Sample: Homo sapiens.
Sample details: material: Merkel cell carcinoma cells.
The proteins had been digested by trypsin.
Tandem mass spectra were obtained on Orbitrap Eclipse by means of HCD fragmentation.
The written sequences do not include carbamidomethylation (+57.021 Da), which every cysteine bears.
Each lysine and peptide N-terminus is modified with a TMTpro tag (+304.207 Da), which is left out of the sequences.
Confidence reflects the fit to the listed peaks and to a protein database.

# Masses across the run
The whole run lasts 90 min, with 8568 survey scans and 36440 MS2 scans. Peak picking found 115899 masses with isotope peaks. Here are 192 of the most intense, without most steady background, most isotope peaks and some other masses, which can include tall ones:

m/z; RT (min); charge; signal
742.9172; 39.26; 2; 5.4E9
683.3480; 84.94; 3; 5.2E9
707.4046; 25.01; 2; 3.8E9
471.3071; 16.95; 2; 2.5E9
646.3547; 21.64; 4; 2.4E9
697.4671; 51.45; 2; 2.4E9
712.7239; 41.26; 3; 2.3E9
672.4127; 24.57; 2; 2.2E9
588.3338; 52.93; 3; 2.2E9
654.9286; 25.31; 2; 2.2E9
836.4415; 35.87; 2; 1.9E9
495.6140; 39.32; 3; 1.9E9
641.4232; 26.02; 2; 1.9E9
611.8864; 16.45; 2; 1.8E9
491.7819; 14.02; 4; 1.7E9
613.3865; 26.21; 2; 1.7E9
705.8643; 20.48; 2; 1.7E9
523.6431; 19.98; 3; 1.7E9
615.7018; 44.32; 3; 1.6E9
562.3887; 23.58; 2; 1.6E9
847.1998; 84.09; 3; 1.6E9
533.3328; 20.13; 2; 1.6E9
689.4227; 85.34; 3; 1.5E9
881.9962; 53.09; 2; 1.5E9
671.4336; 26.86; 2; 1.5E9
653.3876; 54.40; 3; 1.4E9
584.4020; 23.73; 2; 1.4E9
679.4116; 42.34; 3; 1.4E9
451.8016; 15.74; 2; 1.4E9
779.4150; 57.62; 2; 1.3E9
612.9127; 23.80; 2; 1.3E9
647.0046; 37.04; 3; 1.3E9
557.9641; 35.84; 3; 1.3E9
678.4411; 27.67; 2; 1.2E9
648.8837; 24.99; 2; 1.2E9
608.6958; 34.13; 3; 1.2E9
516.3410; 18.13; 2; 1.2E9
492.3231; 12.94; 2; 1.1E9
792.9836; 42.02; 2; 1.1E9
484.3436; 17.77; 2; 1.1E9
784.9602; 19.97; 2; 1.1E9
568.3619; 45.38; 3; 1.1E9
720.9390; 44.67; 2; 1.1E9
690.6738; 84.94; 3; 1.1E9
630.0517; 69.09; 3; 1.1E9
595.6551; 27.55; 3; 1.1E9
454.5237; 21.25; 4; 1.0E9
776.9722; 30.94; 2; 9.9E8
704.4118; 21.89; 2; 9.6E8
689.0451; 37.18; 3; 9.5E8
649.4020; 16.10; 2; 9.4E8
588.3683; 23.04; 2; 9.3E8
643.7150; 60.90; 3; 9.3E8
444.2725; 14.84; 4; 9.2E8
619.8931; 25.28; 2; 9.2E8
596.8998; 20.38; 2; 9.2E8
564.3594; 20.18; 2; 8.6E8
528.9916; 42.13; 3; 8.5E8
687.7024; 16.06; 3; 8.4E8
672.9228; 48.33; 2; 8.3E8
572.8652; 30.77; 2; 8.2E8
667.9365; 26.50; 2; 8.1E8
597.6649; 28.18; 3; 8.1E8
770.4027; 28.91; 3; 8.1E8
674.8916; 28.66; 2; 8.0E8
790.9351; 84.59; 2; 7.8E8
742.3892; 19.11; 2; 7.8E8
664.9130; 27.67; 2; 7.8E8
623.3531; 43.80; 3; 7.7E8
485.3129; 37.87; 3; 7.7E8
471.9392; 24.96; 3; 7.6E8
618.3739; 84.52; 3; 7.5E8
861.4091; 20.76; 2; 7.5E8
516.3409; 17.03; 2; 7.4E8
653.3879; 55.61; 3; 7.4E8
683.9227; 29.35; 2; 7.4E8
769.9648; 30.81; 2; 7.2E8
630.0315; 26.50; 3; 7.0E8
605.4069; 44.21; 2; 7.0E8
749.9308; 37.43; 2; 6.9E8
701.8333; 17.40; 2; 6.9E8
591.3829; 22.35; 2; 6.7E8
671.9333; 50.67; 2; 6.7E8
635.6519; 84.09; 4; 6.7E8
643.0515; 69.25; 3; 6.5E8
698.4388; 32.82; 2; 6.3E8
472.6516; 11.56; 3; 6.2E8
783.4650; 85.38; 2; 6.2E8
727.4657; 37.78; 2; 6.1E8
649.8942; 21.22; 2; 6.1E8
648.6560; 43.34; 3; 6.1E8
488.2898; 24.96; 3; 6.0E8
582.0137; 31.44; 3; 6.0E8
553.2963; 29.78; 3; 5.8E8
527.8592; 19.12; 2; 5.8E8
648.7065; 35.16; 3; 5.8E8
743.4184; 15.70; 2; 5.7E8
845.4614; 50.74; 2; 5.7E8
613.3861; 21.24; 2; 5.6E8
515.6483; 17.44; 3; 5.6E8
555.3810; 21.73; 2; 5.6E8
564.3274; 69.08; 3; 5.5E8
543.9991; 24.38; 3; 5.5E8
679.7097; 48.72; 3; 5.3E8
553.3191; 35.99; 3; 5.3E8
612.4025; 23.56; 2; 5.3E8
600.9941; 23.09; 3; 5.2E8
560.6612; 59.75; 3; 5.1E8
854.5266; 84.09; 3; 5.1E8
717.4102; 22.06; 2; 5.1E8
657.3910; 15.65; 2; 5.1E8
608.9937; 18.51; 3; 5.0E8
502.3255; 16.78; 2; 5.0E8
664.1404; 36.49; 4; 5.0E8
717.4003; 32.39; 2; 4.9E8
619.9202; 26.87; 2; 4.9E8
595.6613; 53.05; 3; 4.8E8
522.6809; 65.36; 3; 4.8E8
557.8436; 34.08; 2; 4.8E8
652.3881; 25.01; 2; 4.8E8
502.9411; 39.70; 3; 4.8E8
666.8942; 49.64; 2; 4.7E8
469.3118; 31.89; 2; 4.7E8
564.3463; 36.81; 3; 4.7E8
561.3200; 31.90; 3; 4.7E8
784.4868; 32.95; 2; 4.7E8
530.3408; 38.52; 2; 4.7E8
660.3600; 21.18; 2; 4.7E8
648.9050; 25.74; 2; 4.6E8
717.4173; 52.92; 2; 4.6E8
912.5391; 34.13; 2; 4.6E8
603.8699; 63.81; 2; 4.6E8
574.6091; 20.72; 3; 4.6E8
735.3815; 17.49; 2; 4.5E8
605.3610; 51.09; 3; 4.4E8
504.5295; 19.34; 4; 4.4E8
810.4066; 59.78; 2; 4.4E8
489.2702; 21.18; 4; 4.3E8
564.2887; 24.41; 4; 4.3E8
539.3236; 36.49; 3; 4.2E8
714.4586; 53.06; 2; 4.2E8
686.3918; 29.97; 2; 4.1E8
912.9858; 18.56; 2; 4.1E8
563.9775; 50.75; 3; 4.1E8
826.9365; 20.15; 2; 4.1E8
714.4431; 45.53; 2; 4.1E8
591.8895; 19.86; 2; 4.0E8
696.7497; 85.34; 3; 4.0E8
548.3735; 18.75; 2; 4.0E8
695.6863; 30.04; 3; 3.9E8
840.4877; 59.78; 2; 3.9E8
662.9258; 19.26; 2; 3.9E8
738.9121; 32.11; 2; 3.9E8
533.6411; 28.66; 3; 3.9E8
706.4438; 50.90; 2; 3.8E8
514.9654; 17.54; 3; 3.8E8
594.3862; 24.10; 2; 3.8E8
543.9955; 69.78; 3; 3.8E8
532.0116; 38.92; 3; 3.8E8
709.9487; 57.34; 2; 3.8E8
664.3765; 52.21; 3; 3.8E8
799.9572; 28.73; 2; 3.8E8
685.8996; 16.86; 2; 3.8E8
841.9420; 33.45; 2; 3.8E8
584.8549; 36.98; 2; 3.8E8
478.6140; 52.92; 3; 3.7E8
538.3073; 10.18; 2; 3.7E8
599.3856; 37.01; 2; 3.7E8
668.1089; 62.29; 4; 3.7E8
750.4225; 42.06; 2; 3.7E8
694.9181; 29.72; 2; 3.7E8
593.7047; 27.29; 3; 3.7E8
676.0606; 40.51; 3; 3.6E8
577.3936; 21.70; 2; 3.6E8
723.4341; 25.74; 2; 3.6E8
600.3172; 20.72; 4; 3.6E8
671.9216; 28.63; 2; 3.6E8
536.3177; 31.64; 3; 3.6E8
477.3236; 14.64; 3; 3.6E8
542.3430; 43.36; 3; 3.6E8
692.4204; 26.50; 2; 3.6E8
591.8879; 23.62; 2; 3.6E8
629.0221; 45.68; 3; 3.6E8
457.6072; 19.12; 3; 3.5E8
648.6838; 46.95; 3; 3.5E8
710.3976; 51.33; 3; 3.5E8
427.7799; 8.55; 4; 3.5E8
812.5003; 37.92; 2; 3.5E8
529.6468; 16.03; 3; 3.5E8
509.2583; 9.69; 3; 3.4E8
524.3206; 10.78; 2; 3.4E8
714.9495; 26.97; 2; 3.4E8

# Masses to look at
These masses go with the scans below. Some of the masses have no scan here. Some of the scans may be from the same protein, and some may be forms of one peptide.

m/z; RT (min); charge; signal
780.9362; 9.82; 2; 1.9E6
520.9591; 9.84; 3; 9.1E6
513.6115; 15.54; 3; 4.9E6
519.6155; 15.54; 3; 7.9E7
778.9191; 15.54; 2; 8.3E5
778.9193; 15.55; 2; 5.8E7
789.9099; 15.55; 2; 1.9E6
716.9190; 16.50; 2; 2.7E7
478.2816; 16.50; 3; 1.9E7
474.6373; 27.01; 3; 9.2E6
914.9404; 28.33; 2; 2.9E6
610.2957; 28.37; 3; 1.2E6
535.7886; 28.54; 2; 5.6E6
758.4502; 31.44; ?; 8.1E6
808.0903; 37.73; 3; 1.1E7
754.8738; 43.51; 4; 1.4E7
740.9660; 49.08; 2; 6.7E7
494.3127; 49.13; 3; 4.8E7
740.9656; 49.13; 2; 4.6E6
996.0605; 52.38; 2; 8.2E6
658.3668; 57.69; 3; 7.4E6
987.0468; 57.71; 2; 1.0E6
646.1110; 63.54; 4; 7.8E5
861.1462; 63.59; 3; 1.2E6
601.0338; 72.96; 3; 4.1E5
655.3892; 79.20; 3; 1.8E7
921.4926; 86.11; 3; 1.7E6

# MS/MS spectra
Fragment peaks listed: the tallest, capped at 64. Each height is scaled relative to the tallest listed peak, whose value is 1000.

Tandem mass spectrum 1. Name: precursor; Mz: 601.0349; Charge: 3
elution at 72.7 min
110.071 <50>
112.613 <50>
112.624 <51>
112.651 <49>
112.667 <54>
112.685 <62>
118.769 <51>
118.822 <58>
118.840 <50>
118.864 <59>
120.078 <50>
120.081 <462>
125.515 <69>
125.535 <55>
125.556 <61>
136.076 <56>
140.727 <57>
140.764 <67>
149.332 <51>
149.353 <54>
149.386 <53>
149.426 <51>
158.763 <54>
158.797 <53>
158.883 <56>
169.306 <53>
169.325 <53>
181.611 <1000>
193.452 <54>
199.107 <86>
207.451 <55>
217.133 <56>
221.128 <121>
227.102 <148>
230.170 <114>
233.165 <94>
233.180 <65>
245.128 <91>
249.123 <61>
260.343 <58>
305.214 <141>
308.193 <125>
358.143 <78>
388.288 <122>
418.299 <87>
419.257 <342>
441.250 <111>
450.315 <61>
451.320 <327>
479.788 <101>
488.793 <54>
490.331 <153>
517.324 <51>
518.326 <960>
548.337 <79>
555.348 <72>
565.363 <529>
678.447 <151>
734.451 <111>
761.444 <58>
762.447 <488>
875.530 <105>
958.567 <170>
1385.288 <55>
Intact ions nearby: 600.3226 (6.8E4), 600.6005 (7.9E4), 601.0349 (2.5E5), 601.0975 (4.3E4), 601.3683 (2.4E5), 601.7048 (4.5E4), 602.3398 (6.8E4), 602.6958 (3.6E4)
Proposed peptide: NVPFLTFINK
Confidence: 0.99
From: Elongation factor G, mitochondrial (GFM1, Q96RP9)
Fragment annotation: imm. F = 120.081; int(PF-CO) = 217.133; int(TF-CO) = 221.128; int(PF) = 245.128; int(TF) = 249.123; cleaved tag = 305.214; b1+ = 419.257; y1+ = 451.320; a2+ = 490.331; b2+ = 518.326; y2-NH3+ = 548.337; y2+ = 565.363; y3+ = 678.447; a4+ = 734.451; b4+ = 762.447; b5+ = 875.530; b6-H2O+ = 958.567

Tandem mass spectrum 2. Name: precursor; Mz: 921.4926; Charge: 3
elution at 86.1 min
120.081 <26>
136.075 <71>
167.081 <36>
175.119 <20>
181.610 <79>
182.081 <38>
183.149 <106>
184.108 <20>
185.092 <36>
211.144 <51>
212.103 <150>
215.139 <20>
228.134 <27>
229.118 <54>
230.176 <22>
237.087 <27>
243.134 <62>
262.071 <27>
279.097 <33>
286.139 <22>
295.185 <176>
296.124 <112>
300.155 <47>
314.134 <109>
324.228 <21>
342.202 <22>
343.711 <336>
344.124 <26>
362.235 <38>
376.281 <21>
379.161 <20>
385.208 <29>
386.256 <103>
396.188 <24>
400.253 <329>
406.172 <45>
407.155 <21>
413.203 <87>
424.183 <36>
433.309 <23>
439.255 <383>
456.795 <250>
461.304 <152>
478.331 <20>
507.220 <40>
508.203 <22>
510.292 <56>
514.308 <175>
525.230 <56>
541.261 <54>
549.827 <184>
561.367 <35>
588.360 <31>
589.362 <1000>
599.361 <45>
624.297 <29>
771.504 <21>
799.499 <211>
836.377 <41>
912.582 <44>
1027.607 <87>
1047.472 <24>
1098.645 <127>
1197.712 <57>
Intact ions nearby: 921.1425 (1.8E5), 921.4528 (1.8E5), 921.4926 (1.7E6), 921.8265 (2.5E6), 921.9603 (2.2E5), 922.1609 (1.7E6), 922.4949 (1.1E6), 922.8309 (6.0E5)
Proposed peptide: GVQPLLDAVLEYLPNPSEVQNY
Confidence: 0.99
From: Elongation factor G, mitochondrial (GFM1, Q96RP9)
Fragment annotation: imm. Y = 136.075; y1+ = 182.081; y2-NH3+ = 279.097; int(DAV) = 286.139; y2+ = 296.124; int(LDA) = 300.155; int(PSE) = 314.134; int(PLL) = 324.228; int(LLD) = 342.202; b1+ = 362.235; int(PNPS) = 396.188; y3-H2O+ = 406.172; y3-NH3+ = 407.155; int(PSEV) = 413.203; y3+ = 424.183; a2+ = 433.309; int(PLLD) = 439.255; b2+ = 461.304; int(PLLDA) = 510.292; int(PNPSE) = 525.230; int(PSEVQ) = 541.261; a3+ = 561.367; b3+ = 589.362; int(PNPSEV) = 624.297; a5+ = 771.504; b5+ = 799.499; y7+ = 836.377; b6+ = 912.582; b7+ = 1027.607; y9+ = 1047.472; b8+ = 1098.645; b9+ = 1197.712

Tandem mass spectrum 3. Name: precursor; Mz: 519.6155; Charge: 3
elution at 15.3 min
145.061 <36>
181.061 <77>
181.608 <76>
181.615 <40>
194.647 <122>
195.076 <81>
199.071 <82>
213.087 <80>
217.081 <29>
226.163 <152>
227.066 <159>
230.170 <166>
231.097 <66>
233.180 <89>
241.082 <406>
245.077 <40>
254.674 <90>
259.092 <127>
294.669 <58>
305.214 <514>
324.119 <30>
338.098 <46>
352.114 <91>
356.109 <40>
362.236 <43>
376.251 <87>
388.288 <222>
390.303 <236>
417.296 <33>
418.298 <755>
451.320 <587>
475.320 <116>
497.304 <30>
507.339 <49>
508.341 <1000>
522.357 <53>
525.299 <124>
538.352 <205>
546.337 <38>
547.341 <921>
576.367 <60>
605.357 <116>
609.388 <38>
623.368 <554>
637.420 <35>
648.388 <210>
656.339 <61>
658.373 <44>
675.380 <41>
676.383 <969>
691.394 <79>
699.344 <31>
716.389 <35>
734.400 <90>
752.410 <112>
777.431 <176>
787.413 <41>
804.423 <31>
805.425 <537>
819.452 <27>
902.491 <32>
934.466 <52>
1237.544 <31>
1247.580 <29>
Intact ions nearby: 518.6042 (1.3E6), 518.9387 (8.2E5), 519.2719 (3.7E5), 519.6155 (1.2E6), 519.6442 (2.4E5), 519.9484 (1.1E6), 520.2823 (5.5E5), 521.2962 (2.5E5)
Proposed peptide: LEEEEDGK
Confidence: 0.99
From: DNA topoisomerase 1 (TOP1, P11387)
Fragment annotation: int(ED-CO) = 217.081; y1++ = 226.163; int(ED-H2O) = 227.066; int(EE-CO) = 231.097; int(EE-H2O) = 241.082; int(ED) = 245.077; y2++ = 254.674; int(EE) = 259.092; cleaved tag = 305.214; a1+ = 390.303; b1+ = 418.298; y1+ = 451.320; y2+ = 508.341; b2+ = 547.341; y3-H2O+ = 605.357; y3+ = 623.368; a3+ = 648.388; b3-H2O+ = 658.373; b3+ = 676.383; y4-H2O+ = 734.400; y4+ = 752.410; a4+ = 777.431; b4-H2O+ = 787.413; b4+ = 805.425; b5+ = 934.466

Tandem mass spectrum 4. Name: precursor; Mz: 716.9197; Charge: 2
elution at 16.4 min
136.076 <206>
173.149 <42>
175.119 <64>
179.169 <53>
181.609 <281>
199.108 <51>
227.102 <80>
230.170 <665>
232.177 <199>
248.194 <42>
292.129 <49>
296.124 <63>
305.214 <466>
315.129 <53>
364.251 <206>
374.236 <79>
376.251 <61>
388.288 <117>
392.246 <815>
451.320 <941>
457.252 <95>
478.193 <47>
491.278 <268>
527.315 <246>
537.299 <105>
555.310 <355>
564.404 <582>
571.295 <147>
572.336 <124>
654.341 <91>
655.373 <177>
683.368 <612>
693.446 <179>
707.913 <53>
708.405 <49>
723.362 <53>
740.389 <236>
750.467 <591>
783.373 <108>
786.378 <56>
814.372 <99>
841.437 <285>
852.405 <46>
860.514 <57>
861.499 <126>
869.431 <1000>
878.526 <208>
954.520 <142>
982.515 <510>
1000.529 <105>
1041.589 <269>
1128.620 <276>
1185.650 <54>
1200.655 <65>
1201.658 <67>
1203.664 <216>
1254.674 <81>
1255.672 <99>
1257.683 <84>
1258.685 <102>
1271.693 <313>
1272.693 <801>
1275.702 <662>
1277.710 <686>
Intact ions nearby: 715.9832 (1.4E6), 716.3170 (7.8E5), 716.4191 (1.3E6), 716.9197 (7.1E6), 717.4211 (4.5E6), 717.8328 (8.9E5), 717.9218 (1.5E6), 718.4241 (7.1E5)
Proposed peptide: SYQGELK
Confidence: 0.99
From: Elongation factor G, mitochondrial (GFM1, Q96RP9)
Fragment annotation: imm. Y = 136.076; int(YQ) = 292.129; cleaved tag = 305.214; int(QGE) = 315.129; a1+ = 364.251; b1+ = 392.246; y1+ = 451.320; int(YQGE) = 478.193; a2+ = 527.315; b2-H2O+ = 537.299; b2+ = 555.310; y2+ = 564.404; a3+ = 655.373; b3+ = 683.368; y3+ = 693.446; prec-H2O++ = 707.913; prec-NH3++ = 708.405; b4-NH3+ = 723.362; b4+ = 740.389; y4+ = 750.467; a5+ = 841.437; b5-NH3+ = 852.405; y5-H2O+ = 860.514; y5-NH3+ = 861.499; b5+ = 869.431; y5+ = 878.526; a6+ = 954.520; b6+ = 982.515; y6+ = 1041.589

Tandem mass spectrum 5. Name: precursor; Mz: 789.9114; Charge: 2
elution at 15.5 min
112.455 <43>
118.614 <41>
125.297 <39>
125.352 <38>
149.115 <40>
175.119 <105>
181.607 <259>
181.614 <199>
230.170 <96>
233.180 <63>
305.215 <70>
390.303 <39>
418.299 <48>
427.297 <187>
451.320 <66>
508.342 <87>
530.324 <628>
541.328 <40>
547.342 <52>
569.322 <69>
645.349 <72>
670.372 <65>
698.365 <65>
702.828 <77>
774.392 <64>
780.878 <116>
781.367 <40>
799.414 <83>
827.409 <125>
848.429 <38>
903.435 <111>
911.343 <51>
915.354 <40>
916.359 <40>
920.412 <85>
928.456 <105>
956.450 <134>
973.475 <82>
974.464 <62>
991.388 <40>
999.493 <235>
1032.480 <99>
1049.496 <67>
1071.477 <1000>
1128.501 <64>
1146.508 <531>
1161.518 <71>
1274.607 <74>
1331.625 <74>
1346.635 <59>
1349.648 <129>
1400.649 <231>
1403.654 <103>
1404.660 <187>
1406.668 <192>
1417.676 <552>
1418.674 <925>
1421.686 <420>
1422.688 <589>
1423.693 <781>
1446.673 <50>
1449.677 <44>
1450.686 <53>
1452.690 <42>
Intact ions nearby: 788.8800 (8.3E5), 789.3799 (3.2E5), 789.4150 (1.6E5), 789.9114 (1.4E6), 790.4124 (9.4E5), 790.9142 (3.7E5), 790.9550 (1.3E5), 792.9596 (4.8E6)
Against scan 3, this peptide measures about 21.98 Da heavier. Recurring here: that scan's b1+, b2+, y1+ and y2+. Moved by the same mass: that scan's y3+ to 645.349, y4+ to 774.392.
Proposed peptide: LEEEEDGK with a sodium ion in place of a proton (+21.982 Da) (unlocalised)
Confidence: 0.90
From: DNA topoisomerase 1 (TOP1, P11387)
Fragment annotation: cleaved tag = 305.215; a1+ = 390.303; b1+ = 418.299; y1+ = 451.320; y2+ = 508.342; b2+ = 547.342; y3+ = 645.349; y4+ = 774.392; y5+ = 903.435; y6+ = 1032.480; b6+ = 1071.477; b7+ = 1128.501; y7+ = 1161.518

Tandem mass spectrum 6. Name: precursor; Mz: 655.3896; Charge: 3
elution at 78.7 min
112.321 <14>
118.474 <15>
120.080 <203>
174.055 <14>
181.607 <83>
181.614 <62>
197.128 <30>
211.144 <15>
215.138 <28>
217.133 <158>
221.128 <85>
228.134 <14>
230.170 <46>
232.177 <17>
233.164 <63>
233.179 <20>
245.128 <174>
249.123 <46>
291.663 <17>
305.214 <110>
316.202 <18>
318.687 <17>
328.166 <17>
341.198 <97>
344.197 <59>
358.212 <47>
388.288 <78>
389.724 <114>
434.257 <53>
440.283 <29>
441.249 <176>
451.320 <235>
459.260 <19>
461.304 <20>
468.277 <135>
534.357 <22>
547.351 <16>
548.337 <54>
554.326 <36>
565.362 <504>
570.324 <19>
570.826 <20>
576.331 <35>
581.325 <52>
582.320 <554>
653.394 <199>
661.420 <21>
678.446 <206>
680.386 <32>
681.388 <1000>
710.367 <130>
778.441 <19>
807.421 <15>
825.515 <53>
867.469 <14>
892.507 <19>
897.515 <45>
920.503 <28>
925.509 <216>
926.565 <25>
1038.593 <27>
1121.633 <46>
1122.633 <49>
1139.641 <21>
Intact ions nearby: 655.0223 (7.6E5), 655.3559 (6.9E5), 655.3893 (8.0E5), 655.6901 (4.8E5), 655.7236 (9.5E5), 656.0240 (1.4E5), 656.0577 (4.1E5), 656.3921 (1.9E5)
Relative to scan 1, the neutral mass is about 163.06 Da heavier. Shared peaks include scan 1's y1+, y2+ and y3+. Moved by the same mass: scan 1's b1+ to 582.320 (b2+ here), b2+ to 681.388 (b3+ here), b4+ to 925.509 (b5+ here), b5+ to 1038.593 (b6+ here).
Proposed peptide: YNVPFLTFINK
Confidence: 0.99
From: Elongation factor G, mitochondrial (GFM1, Q96RP9)
Fragment annotation: imm. F = 120.080; int(VP) = 197.128; int(LT) = 215.138; int(PF-CO) = 217.133; int(TF-CO) = 221.128; int(IN) = 228.134; int(PF) = 245.128; int(TF) = 249.123; cleaved tag = 305.214; int(VPF) = 344.197; int(PFL) = 358.212; a1+ = 440.283; y1+ = 451.320; int(PFLT) = 459.260; b1+ = 468.277; y2-H2O+ = 547.351; y2-NH3+ = 548.337; a2+ = 554.326; y2+ = 565.362; b2+ = 582.320; a3+ = 653.394; y3-NH3+ = 661.420; y3+ = 678.446; b3+ = 681.388; b4+ = 778.441; y4+ = 825.515; a5+ = 897.515; b5+ = 925.509; y5+ = 926.565; b6+ = 1038.593; b7-H2O+ = 1121.633; b7-H2O+ M+1 = 1122.633; b7+ = 1139.641

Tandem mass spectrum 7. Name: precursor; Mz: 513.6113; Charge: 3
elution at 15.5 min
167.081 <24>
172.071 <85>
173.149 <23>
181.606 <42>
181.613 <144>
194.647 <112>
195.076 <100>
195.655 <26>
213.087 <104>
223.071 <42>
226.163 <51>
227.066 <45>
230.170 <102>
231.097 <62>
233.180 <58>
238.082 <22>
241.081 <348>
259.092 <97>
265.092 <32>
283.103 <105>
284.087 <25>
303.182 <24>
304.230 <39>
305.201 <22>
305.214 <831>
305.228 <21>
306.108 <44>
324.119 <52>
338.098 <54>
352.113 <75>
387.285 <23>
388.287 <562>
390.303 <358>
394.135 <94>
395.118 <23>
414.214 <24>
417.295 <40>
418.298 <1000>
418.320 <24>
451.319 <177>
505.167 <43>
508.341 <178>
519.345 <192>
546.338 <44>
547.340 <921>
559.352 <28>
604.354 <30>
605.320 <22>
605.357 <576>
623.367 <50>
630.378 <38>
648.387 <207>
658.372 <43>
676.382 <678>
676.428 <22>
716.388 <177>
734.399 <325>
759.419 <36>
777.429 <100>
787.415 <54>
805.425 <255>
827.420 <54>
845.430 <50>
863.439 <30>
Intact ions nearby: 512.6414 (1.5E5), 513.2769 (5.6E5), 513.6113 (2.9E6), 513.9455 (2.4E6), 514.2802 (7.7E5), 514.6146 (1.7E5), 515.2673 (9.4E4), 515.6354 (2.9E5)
Compared with scan 3, the neutral mass is about 18.01 Da lighter. Recurring here: that scan's b1+, b2+, b3+, b4+, y1+, y1++ and y2+. Shifted by that mass: that scan's y3+ to 605.357, y4+ to 734.399.
Proposed peptide: LEEEED[Dehydrated]GK
Confidence: 0.85
From: DNA topoisomerase 1 (TOP1, P11387)
Fragment annotation: y1++ = 226.163; int(ED[Dehydrated]) = 227.066; int(EE-CO) = 231.097; int(EE-H2O) = 241.081; int(EE) = 259.092; int(ED[Dehydrated]G) = 284.087; y3++ = 303.182; cleaved tag = 305.214; a1+ = 390.303; b1+ = 418.298; y1+ = 451.319; y2+ = 508.341; a2+ = 519.345; b2+ = 547.340; y3+ = 605.357; a3+ = 648.387; b3-H2O+ = 658.372; b3+ = 676.382; y4-H2O+ = 716.388; y4+ = 734.399; a4+ = 777.429; b4-H2O+ = 787.415; b4+ = 805.425; y5-H2O+ = 845.430; y5+ = 863.439

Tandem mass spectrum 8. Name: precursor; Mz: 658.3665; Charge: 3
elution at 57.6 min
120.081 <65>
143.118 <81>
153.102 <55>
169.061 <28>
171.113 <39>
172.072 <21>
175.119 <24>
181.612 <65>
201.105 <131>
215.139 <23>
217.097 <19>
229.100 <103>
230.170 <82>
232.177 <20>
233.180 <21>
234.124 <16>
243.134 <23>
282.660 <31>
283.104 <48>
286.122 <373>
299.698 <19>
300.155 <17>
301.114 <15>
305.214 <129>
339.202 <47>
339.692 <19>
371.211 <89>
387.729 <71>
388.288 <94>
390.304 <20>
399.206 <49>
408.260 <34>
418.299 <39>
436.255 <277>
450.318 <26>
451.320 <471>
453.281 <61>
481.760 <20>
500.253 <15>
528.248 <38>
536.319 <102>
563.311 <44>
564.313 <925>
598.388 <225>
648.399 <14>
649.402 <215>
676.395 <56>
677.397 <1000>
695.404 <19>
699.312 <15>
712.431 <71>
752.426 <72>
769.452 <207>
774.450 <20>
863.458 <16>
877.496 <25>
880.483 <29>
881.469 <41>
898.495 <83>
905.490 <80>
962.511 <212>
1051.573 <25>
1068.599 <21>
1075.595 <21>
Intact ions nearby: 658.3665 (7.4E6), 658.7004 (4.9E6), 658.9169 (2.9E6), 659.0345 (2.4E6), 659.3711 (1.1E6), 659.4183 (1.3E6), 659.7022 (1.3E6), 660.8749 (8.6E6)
Proposed peptide: MQIPMGLEGNFK
Confidence: 0.99
From: Elongation factor G, mitochondrial (GFM1, Q96RP9)
Fragment annotation: imm. F = 120.081; int(GL-CO) = 143.118; int(GL) = 171.113; int(GN) = 172.072; int(PM-CO) = 201.105; int(LE-CO) = 215.139; int(PM) = 229.100; int(LE) = 243.134; int(EGN-H2O) = 283.104; int(PMG) = 286.122; y2++ = 299.698; int(GLE) = 300.155; int(EGN) = 301.114; cleaved tag = 305.214; int(QIP) = 339.202; int(IPMG) = 399.206; a1+ = 408.260; b1+ = 436.255; y1+ = 451.320; int(PMGLE) = 528.248; a2+ = 536.319; b2+ = 564.313; y2+ = 598.388; a3+ = 649.402; b3+ = 677.397; y3-NH3+ = 695.404; y3+ = 712.431; y4-NH3+ = 752.426; y4+ = 769.452; b4+ = 774.450; a5+ = 877.496; y5-H2O+ = 880.483; y5-NH3+ = 881.469; y5+ = 898.495; b5+ = 905.490; b6+ = 962.511; y7-NH3+ = 1051.573; y7+ = 1068.599; b7+ = 1075.595

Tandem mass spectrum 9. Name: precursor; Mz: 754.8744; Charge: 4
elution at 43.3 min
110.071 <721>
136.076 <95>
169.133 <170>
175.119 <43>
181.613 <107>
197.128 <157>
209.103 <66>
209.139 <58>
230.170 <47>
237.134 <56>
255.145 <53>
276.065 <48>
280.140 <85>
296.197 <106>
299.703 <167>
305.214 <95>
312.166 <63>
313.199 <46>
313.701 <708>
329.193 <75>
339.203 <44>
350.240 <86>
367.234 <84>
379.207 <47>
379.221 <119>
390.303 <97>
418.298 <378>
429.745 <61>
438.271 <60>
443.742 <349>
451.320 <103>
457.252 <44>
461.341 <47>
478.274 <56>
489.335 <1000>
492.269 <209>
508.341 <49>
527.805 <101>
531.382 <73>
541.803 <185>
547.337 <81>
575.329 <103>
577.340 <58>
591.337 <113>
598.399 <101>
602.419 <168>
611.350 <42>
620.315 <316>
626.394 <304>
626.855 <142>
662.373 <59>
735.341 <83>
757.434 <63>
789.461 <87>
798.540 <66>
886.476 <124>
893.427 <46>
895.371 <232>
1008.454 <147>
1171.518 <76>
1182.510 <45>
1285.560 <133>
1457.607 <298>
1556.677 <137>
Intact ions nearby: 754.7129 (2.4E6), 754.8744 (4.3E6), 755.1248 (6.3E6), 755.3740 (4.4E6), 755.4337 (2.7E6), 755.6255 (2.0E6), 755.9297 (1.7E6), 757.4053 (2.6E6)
Proposed peptide: LAHMEPVVAAHVGDNYLCDYQGPR
Confidence: 0.99
From: Haloacid dehalogenase-like hydrolase domain-containing protein 3 (HDHD3, Q9BSH5)
Fragment annotation: imm. H = 110.071; imm. Y = 136.076; int(PV-CO) = 169.133; y1+ = 175.119; int(PV) = 197.128; int(AH) = 209.103; int(HV-CO) = 209.139; int(HV) = 237.134; y2-NH3+ = 255.145; int(CD) = 276.065; int(AAH) = 280.140; int(PVV) = 296.197; cleaved tag = 305.214; y3-NH3+ = 312.166; b3++ = 313.701; y3+ = 329.193; int(PVVA) = 367.234; int(VAAH) = 379.207; b4++ = 379.221; a1+ = 390.303; b1+ = 418.298; int(PVVAA) = 438.271; b5++ = 443.742; y4+ = 457.252; a2+ = 461.341; b2+ = 489.335; b6++ = 492.269; b7++ = 541.803; int(PVVAAH) = 575.329; b8++ = 591.337; a3+ = 598.399; y5+ = 620.315; b3+ = 626.394; b9++ = 626.855; b10++ = 662.373; y6+ = 735.341; b4+ = 757.434; b5+ = 886.476; y7+ = 895.371; y8+ = 1008.454; y9+ = 1171.518; y10+ = 1285.560; y12+ = 1457.607; y13+ = 1556.677

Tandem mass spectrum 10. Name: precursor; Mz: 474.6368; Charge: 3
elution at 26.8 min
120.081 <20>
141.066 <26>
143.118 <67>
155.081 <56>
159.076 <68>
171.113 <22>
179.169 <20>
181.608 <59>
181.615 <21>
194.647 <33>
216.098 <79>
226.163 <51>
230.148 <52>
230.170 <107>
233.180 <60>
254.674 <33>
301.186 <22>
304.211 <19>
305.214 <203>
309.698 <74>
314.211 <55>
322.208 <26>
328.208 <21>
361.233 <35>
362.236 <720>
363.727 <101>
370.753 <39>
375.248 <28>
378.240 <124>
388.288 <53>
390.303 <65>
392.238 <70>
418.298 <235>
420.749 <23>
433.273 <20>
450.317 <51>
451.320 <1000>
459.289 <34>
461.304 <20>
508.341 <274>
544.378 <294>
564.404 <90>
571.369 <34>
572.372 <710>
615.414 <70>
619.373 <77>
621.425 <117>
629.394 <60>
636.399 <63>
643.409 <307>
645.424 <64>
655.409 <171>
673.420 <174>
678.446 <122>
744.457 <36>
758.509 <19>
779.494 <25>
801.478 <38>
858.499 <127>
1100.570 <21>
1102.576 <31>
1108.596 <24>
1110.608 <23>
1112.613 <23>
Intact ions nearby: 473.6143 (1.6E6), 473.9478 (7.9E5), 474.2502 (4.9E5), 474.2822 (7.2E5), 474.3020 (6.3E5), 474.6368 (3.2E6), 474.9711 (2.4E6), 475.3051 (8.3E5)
Proposed peptide: GPLATGGIK
Confidence: 0.99
From: Translation machinery-associated protein 7B (TMA7B, A0A024R1R8) (or a close relative)
Fragment annotation: int(TG-H2O) = 141.066; int(GI-CO) = 143.118; int(TG) = 159.076; int(GI) = 171.113; int(TGG) = 216.098; y1++ = 226.163; cleaved tag = 305.214; b1+ = 362.236; y1+ = 451.320; b2+ = 459.289; a3+ = 544.378; y2+ = 564.404; b3+ = 572.372; a4+ = 615.414; y3+ = 621.425; b4+ = 643.409; y4+ = 678.446; b5+ = 744.457; y5+ = 779.494; b6+ = 801.478; b7+ = 858.499

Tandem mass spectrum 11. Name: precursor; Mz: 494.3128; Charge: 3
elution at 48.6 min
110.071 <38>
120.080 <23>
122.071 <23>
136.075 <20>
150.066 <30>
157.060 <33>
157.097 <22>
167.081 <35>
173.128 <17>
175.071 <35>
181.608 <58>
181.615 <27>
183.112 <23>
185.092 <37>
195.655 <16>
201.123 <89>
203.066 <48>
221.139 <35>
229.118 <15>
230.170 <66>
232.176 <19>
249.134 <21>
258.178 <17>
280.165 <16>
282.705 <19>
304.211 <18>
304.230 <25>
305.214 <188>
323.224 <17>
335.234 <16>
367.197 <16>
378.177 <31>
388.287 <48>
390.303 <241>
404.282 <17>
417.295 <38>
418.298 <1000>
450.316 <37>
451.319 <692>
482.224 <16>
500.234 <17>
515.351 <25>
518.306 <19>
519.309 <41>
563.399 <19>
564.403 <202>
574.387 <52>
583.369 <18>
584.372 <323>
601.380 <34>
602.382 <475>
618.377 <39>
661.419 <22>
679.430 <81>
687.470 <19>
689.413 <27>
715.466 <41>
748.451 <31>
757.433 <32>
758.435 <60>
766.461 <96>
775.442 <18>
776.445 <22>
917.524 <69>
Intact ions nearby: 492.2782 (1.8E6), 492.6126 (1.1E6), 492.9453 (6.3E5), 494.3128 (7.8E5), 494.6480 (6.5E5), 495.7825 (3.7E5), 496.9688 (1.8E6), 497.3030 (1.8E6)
Proposed peptide: IPSISDLK
Confidence: 0.99
From: Elongation factor G, mitochondrial (GFM1, Q96RP9)
Fragment annotation: int(PS-CO) = 157.097; int(PS-H2O) = 167.081; int(SI-CO) = 173.128; int(SD-CO) = 175.071; int(SI-H2O) = 183.112; int(PS) = 185.092; int(SI) = 201.123; int(SD) = 203.066; int(DL) = 229.118; y2++ = 282.705; cleaved tag = 305.214; a1+ = 390.303; b1+ = 418.298; y1+ = 451.319; int(PSISD) = 500.234; b2+ = 515.351; y2+ = 564.403; a3+ = 574.387; b3-H2O+ = 584.372; b3+ = 602.382; y3-H2O+ = 661.419; y3+ = 679.430; a4+ = 687.470; b4+ = 715.466; y4-H2O+ = 748.451; y4+ = 766.461; b6+ = 917.524

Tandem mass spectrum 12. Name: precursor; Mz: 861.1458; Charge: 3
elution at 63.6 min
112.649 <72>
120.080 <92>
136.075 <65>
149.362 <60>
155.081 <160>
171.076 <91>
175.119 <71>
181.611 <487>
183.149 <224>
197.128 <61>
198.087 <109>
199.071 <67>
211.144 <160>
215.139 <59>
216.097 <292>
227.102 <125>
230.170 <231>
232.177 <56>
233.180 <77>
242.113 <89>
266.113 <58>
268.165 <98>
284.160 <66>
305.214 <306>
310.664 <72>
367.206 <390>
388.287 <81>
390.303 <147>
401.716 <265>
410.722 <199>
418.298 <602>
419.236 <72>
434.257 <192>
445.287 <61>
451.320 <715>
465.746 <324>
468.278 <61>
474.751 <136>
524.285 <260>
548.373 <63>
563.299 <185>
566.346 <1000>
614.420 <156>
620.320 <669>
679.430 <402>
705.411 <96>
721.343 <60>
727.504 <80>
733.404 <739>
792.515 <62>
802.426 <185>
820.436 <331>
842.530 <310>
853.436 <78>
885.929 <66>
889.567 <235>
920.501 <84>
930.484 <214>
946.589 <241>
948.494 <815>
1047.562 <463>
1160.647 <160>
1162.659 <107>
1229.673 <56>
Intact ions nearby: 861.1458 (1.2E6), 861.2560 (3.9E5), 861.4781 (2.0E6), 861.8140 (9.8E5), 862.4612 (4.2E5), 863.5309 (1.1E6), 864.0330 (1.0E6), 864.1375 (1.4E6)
Proposed peptide: EEGLSQVLSTASEGPLIDK
Confidence: 0.99
From: Protein angel homolog 1 (ANGEL1, Q9UNK9)
Fragment annotation: int(GP) = 155.081; int(PL-CO) = 183.149; int(SQ-H2O) = 198.087; int(PL) = 211.144; int(SQ) = 216.097; int(GPL) = 268.165; cleaved tag = 305.214; b1+ = 434.257; y5++ = 445.287; y1+ = 451.320; b2+ = 563.299; y2+ = 566.346; b3+ = 620.320; y3+ = 679.430; a4+ = 705.411; b4+ = 733.404; y4+ = 792.515; b5-H2O+ = 802.426; b5+ = 820.436; y5+ = 889.567; a6+ = 920.501; b6-H2O+ = 930.484; y6+ = 946.589; b6+ = 948.494; b7+ = 1047.562; b8+ = 1160.647; y8+ = 1162.659; b9-H2O+ = 1229.673

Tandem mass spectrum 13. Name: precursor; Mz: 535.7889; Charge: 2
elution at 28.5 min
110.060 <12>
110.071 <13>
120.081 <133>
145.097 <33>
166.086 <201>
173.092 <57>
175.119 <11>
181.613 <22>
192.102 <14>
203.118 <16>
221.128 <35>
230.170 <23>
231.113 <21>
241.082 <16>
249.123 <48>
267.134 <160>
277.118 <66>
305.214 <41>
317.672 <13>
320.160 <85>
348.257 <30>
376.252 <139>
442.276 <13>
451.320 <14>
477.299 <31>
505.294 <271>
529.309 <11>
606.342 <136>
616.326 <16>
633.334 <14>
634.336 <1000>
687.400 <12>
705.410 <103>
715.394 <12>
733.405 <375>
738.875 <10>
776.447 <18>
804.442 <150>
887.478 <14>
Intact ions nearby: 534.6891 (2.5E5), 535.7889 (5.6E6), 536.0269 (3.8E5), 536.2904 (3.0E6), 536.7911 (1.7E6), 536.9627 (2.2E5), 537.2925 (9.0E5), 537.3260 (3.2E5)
Proposed peptide: AEEVATF
Confidence: 0.99
From: DNA topoisomerase 1 (TOP1, P11387) (or a close relative)
Fragment annotation: imm. F = 120.081; int(AT-CO) = 145.097; y1+ = 166.086; int(AT) = 173.092; y2-H2O+ = 249.123; y2+ = 267.134; cleaved tag = 305.214; y3-H2O+ = 320.160; a1+ = 348.257; b1+ = 376.252; a2+ = 477.299; b2+ = 505.294; a3+ = 606.342; b3-H2O+ = 616.326; b3+ = 634.336; a4+ = 705.410; b4-H2O+ = 715.394; b4+ = 733.405; a5+ = 776.447; b5+ = 804.442; b6-H2O+ = 887.478

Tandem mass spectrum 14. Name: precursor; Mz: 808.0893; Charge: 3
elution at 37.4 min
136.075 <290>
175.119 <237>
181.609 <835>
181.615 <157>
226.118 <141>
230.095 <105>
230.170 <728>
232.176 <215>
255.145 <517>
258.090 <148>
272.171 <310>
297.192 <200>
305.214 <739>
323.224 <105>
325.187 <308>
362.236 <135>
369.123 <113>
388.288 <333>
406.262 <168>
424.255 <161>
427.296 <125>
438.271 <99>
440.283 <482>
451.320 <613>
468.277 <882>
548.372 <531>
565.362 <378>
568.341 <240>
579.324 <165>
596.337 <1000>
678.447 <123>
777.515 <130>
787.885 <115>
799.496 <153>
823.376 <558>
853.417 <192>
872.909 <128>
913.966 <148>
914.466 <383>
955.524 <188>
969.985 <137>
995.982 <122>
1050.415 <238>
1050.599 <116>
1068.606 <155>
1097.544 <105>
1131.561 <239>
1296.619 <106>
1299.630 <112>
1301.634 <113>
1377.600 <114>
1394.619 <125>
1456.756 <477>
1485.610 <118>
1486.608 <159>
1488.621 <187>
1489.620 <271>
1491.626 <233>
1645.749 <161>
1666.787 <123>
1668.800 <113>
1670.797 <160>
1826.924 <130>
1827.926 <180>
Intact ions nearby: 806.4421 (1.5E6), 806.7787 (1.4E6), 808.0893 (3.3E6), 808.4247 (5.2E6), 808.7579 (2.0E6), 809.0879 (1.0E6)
Proposed peptide: YQPCLPSTQEDVINK, carrying a sodium ion in place of a proton (+21.982 Da) at an undetermined site
Confidence: 0.90
From: Elongation factor G, mitochondrial (GFM1, Q96RP9)
Fragment annotation: imm. Y = 136.075; cleaved tag = 305.214; a1+ = 440.283; y1+ = 451.320; b1+ = 468.277; y2+ = 565.362; a2+ = 568.341; b2+ = 596.337; y3+ = 678.447; y4+ = 777.515; b4+ = 853.417; y13++ = 913.966; y10+ = 1456.756; b11+ = 1645.749; y13+ = 1826.924; y13+ M+1 = 1827.926

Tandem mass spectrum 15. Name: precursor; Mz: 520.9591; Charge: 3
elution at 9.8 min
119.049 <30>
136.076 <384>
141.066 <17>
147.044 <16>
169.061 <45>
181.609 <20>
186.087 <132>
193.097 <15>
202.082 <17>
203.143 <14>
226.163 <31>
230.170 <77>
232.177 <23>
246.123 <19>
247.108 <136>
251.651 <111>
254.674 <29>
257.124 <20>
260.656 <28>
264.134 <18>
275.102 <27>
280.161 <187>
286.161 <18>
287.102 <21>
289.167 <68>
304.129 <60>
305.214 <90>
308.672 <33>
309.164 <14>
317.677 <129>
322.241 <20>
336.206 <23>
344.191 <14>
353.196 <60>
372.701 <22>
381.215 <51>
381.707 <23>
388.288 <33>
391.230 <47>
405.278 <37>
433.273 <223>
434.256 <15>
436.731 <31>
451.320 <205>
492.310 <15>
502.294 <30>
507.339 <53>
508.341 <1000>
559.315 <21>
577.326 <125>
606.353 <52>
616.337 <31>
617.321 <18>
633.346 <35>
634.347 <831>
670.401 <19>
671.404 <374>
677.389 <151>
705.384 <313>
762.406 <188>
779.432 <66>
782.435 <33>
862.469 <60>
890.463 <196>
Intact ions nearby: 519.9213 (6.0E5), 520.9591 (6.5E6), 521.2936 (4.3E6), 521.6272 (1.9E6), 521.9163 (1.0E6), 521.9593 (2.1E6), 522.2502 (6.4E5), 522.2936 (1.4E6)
Proposed peptide: QSGGAGQYGK
Confidence: 0.99
From: Elongation factor G, mitochondrial (GFM1, Q96RP9)
Fragment annotation: imm. Y = 136.076; int(GQ) = 186.087; int(SGG) = 202.082; y1++ = 226.163; y2++ = 254.674; int(AGQ) = 257.124; cleaved tag = 305.214; y3++ = 336.206; a1+ = 405.278; b1+ = 433.273; y1+ = 451.320; a2+ = 492.310; b2-H2O+ = 502.294; y2+ = 508.341; b3-H2O+ = 559.315; b3+ = 577.326; a4+ = 606.353; b4-H2O+ = 616.337; b4-NH3+ = 617.321; b4+ = 634.347; y3+ = 671.404; a5+ = 677.389; b5+ = 705.384; b6+ = 762.406; y4-NH3+ = 782.435; a7+ = 862.469; b7+ = 890.463

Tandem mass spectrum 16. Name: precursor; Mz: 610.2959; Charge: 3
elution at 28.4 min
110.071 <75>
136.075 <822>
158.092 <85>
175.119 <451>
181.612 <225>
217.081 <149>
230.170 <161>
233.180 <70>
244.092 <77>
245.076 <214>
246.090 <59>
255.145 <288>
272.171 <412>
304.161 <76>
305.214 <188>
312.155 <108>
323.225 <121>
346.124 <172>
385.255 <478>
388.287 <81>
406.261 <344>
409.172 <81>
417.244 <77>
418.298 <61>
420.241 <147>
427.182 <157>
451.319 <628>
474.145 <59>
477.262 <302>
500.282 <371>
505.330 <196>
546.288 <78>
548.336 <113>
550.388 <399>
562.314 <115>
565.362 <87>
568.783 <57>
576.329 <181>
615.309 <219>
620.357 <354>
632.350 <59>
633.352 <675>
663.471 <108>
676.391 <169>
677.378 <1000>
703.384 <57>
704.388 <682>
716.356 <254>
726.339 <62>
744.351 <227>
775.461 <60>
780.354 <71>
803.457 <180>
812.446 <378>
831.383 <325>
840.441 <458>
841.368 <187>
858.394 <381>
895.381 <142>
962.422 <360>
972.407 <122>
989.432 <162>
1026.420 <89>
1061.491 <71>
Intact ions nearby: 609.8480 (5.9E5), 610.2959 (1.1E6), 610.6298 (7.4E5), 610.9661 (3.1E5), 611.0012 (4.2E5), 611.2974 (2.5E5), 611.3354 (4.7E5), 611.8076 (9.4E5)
Proposed peptide: DGVGAVMDSM[Oxidation]ELER
Confidence: 0.99
From: Elongation factor G, mitochondrial (GFM1, Q96RP9)
Fragment annotation: y1-NH3+ = 158.092; y1+ = 175.119; y2+ = 304.161; cleaved tag = 305.214; y3+ = 417.244; b1+ = 420.241; b2+ = 477.262; y4+ = 546.288; a3+ = 548.336; b3+ = 576.329; b4+ = 633.352; a5+ = 676.391; b5+ = 704.388; y6-CH4SO+ = 716.356; a6+ = 775.461; y6+ = 780.354; b6+ = 803.457; y7-CH4SO+ = 831.383; y7+ = 895.381; y8-CH4SO+ = 962.422; y8+ = 1026.420; y9-CH4SO+ = 1061.491
Probable co-eluting peptide: TVDGYMNEDDLPR/3 at m/z 610.30, with y2+ = 272.171; y3+ = 385.255; y4+ = 500.282; b2+ = 505.330; y5+ = 615.309; b3+ = 620.357; b4+ = 677.378; y6+ = 744.351; b5+ = 840.441; y7+ = 858.394; y8+ = 989.432

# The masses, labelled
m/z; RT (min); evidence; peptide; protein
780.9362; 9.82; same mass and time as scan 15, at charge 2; QSGGAGQYGK; GFM1
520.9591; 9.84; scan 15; QSGGAGQYGK; GFM1
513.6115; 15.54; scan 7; LEEEED[Dehydrated]GK; TOP1
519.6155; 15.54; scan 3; LEEEEDGK; TOP1
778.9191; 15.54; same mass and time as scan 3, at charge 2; LEEEEDGK; TOP1
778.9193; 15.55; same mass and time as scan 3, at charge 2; LEEEEDGK; TOP1
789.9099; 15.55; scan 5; LEEEEDGK and a sodium ion in place of a proton (+21.982 Da), position not fixed by the fragments; TOP1
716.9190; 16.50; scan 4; SYQGELK; GFM1
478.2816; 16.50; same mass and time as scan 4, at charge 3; SYQGELK; GFM1
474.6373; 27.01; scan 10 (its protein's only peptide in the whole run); GPLATGGIK; TMA7B (or a close relative) (rests on one peptide)
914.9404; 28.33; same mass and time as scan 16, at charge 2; DGVGAVMDSM[Oxidation]ELER; GFM1
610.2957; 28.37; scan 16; DGVGAVMDSM[Oxidation]ELER; GFM1
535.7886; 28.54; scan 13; AEEVATF; TOP1 (or a close relative)
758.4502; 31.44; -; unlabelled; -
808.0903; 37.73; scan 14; YQPCLPSTQEDVINK + a sodium ion in place of a proton (+21.982 Da) (site open); GFM1
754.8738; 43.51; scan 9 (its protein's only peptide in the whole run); LAHMEPVVAAHVGDNYLCDYQGPR; HDHD3 (rests on one peptide)
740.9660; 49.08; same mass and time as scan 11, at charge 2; IPSISDLK; GFM1
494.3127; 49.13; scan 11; IPSISDLK; GFM1
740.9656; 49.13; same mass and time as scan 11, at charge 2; IPSISDLK; GFM1
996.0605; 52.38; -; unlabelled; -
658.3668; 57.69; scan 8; MQIPMGLEGNFK; GFM1
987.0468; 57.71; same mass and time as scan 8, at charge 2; MQIPMGLEGNFK; GFM1
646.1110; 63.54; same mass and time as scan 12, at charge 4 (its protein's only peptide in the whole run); EEGLSQVLSTASEGPLIDK; ANGEL1 (rests on one peptide)
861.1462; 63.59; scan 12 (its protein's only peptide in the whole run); EEGLSQVLSTASEGPLIDK; ANGEL1 (rests on one peptide)
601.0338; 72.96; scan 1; NVPFLTFINK; GFM1
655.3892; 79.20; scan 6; YNVPFLTFINK; GFM1
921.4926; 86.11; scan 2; GVQPLLDAVLEYLPNPSEVQNY; GFM1

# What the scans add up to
- Scans 1, 2, 4, 6, 8, 11, 14, 15 and 16: 9 peptides of Elongation factor G, mitochondrial (GFM1, Q96RP9). These scans cover residues 83-96, 165-175, 201-212, 273-280, 305-326, 373-379, 542-551 and 720-734 of its 751 residues.
- Scans 3, 5, 7 and 13: 2 peptides of DNA topoisomerase 1 (TOP1, P11387). These scans cover residues 165-172 and 253-259 of its 765 residues. 1 of the peptides could also come from a close relative.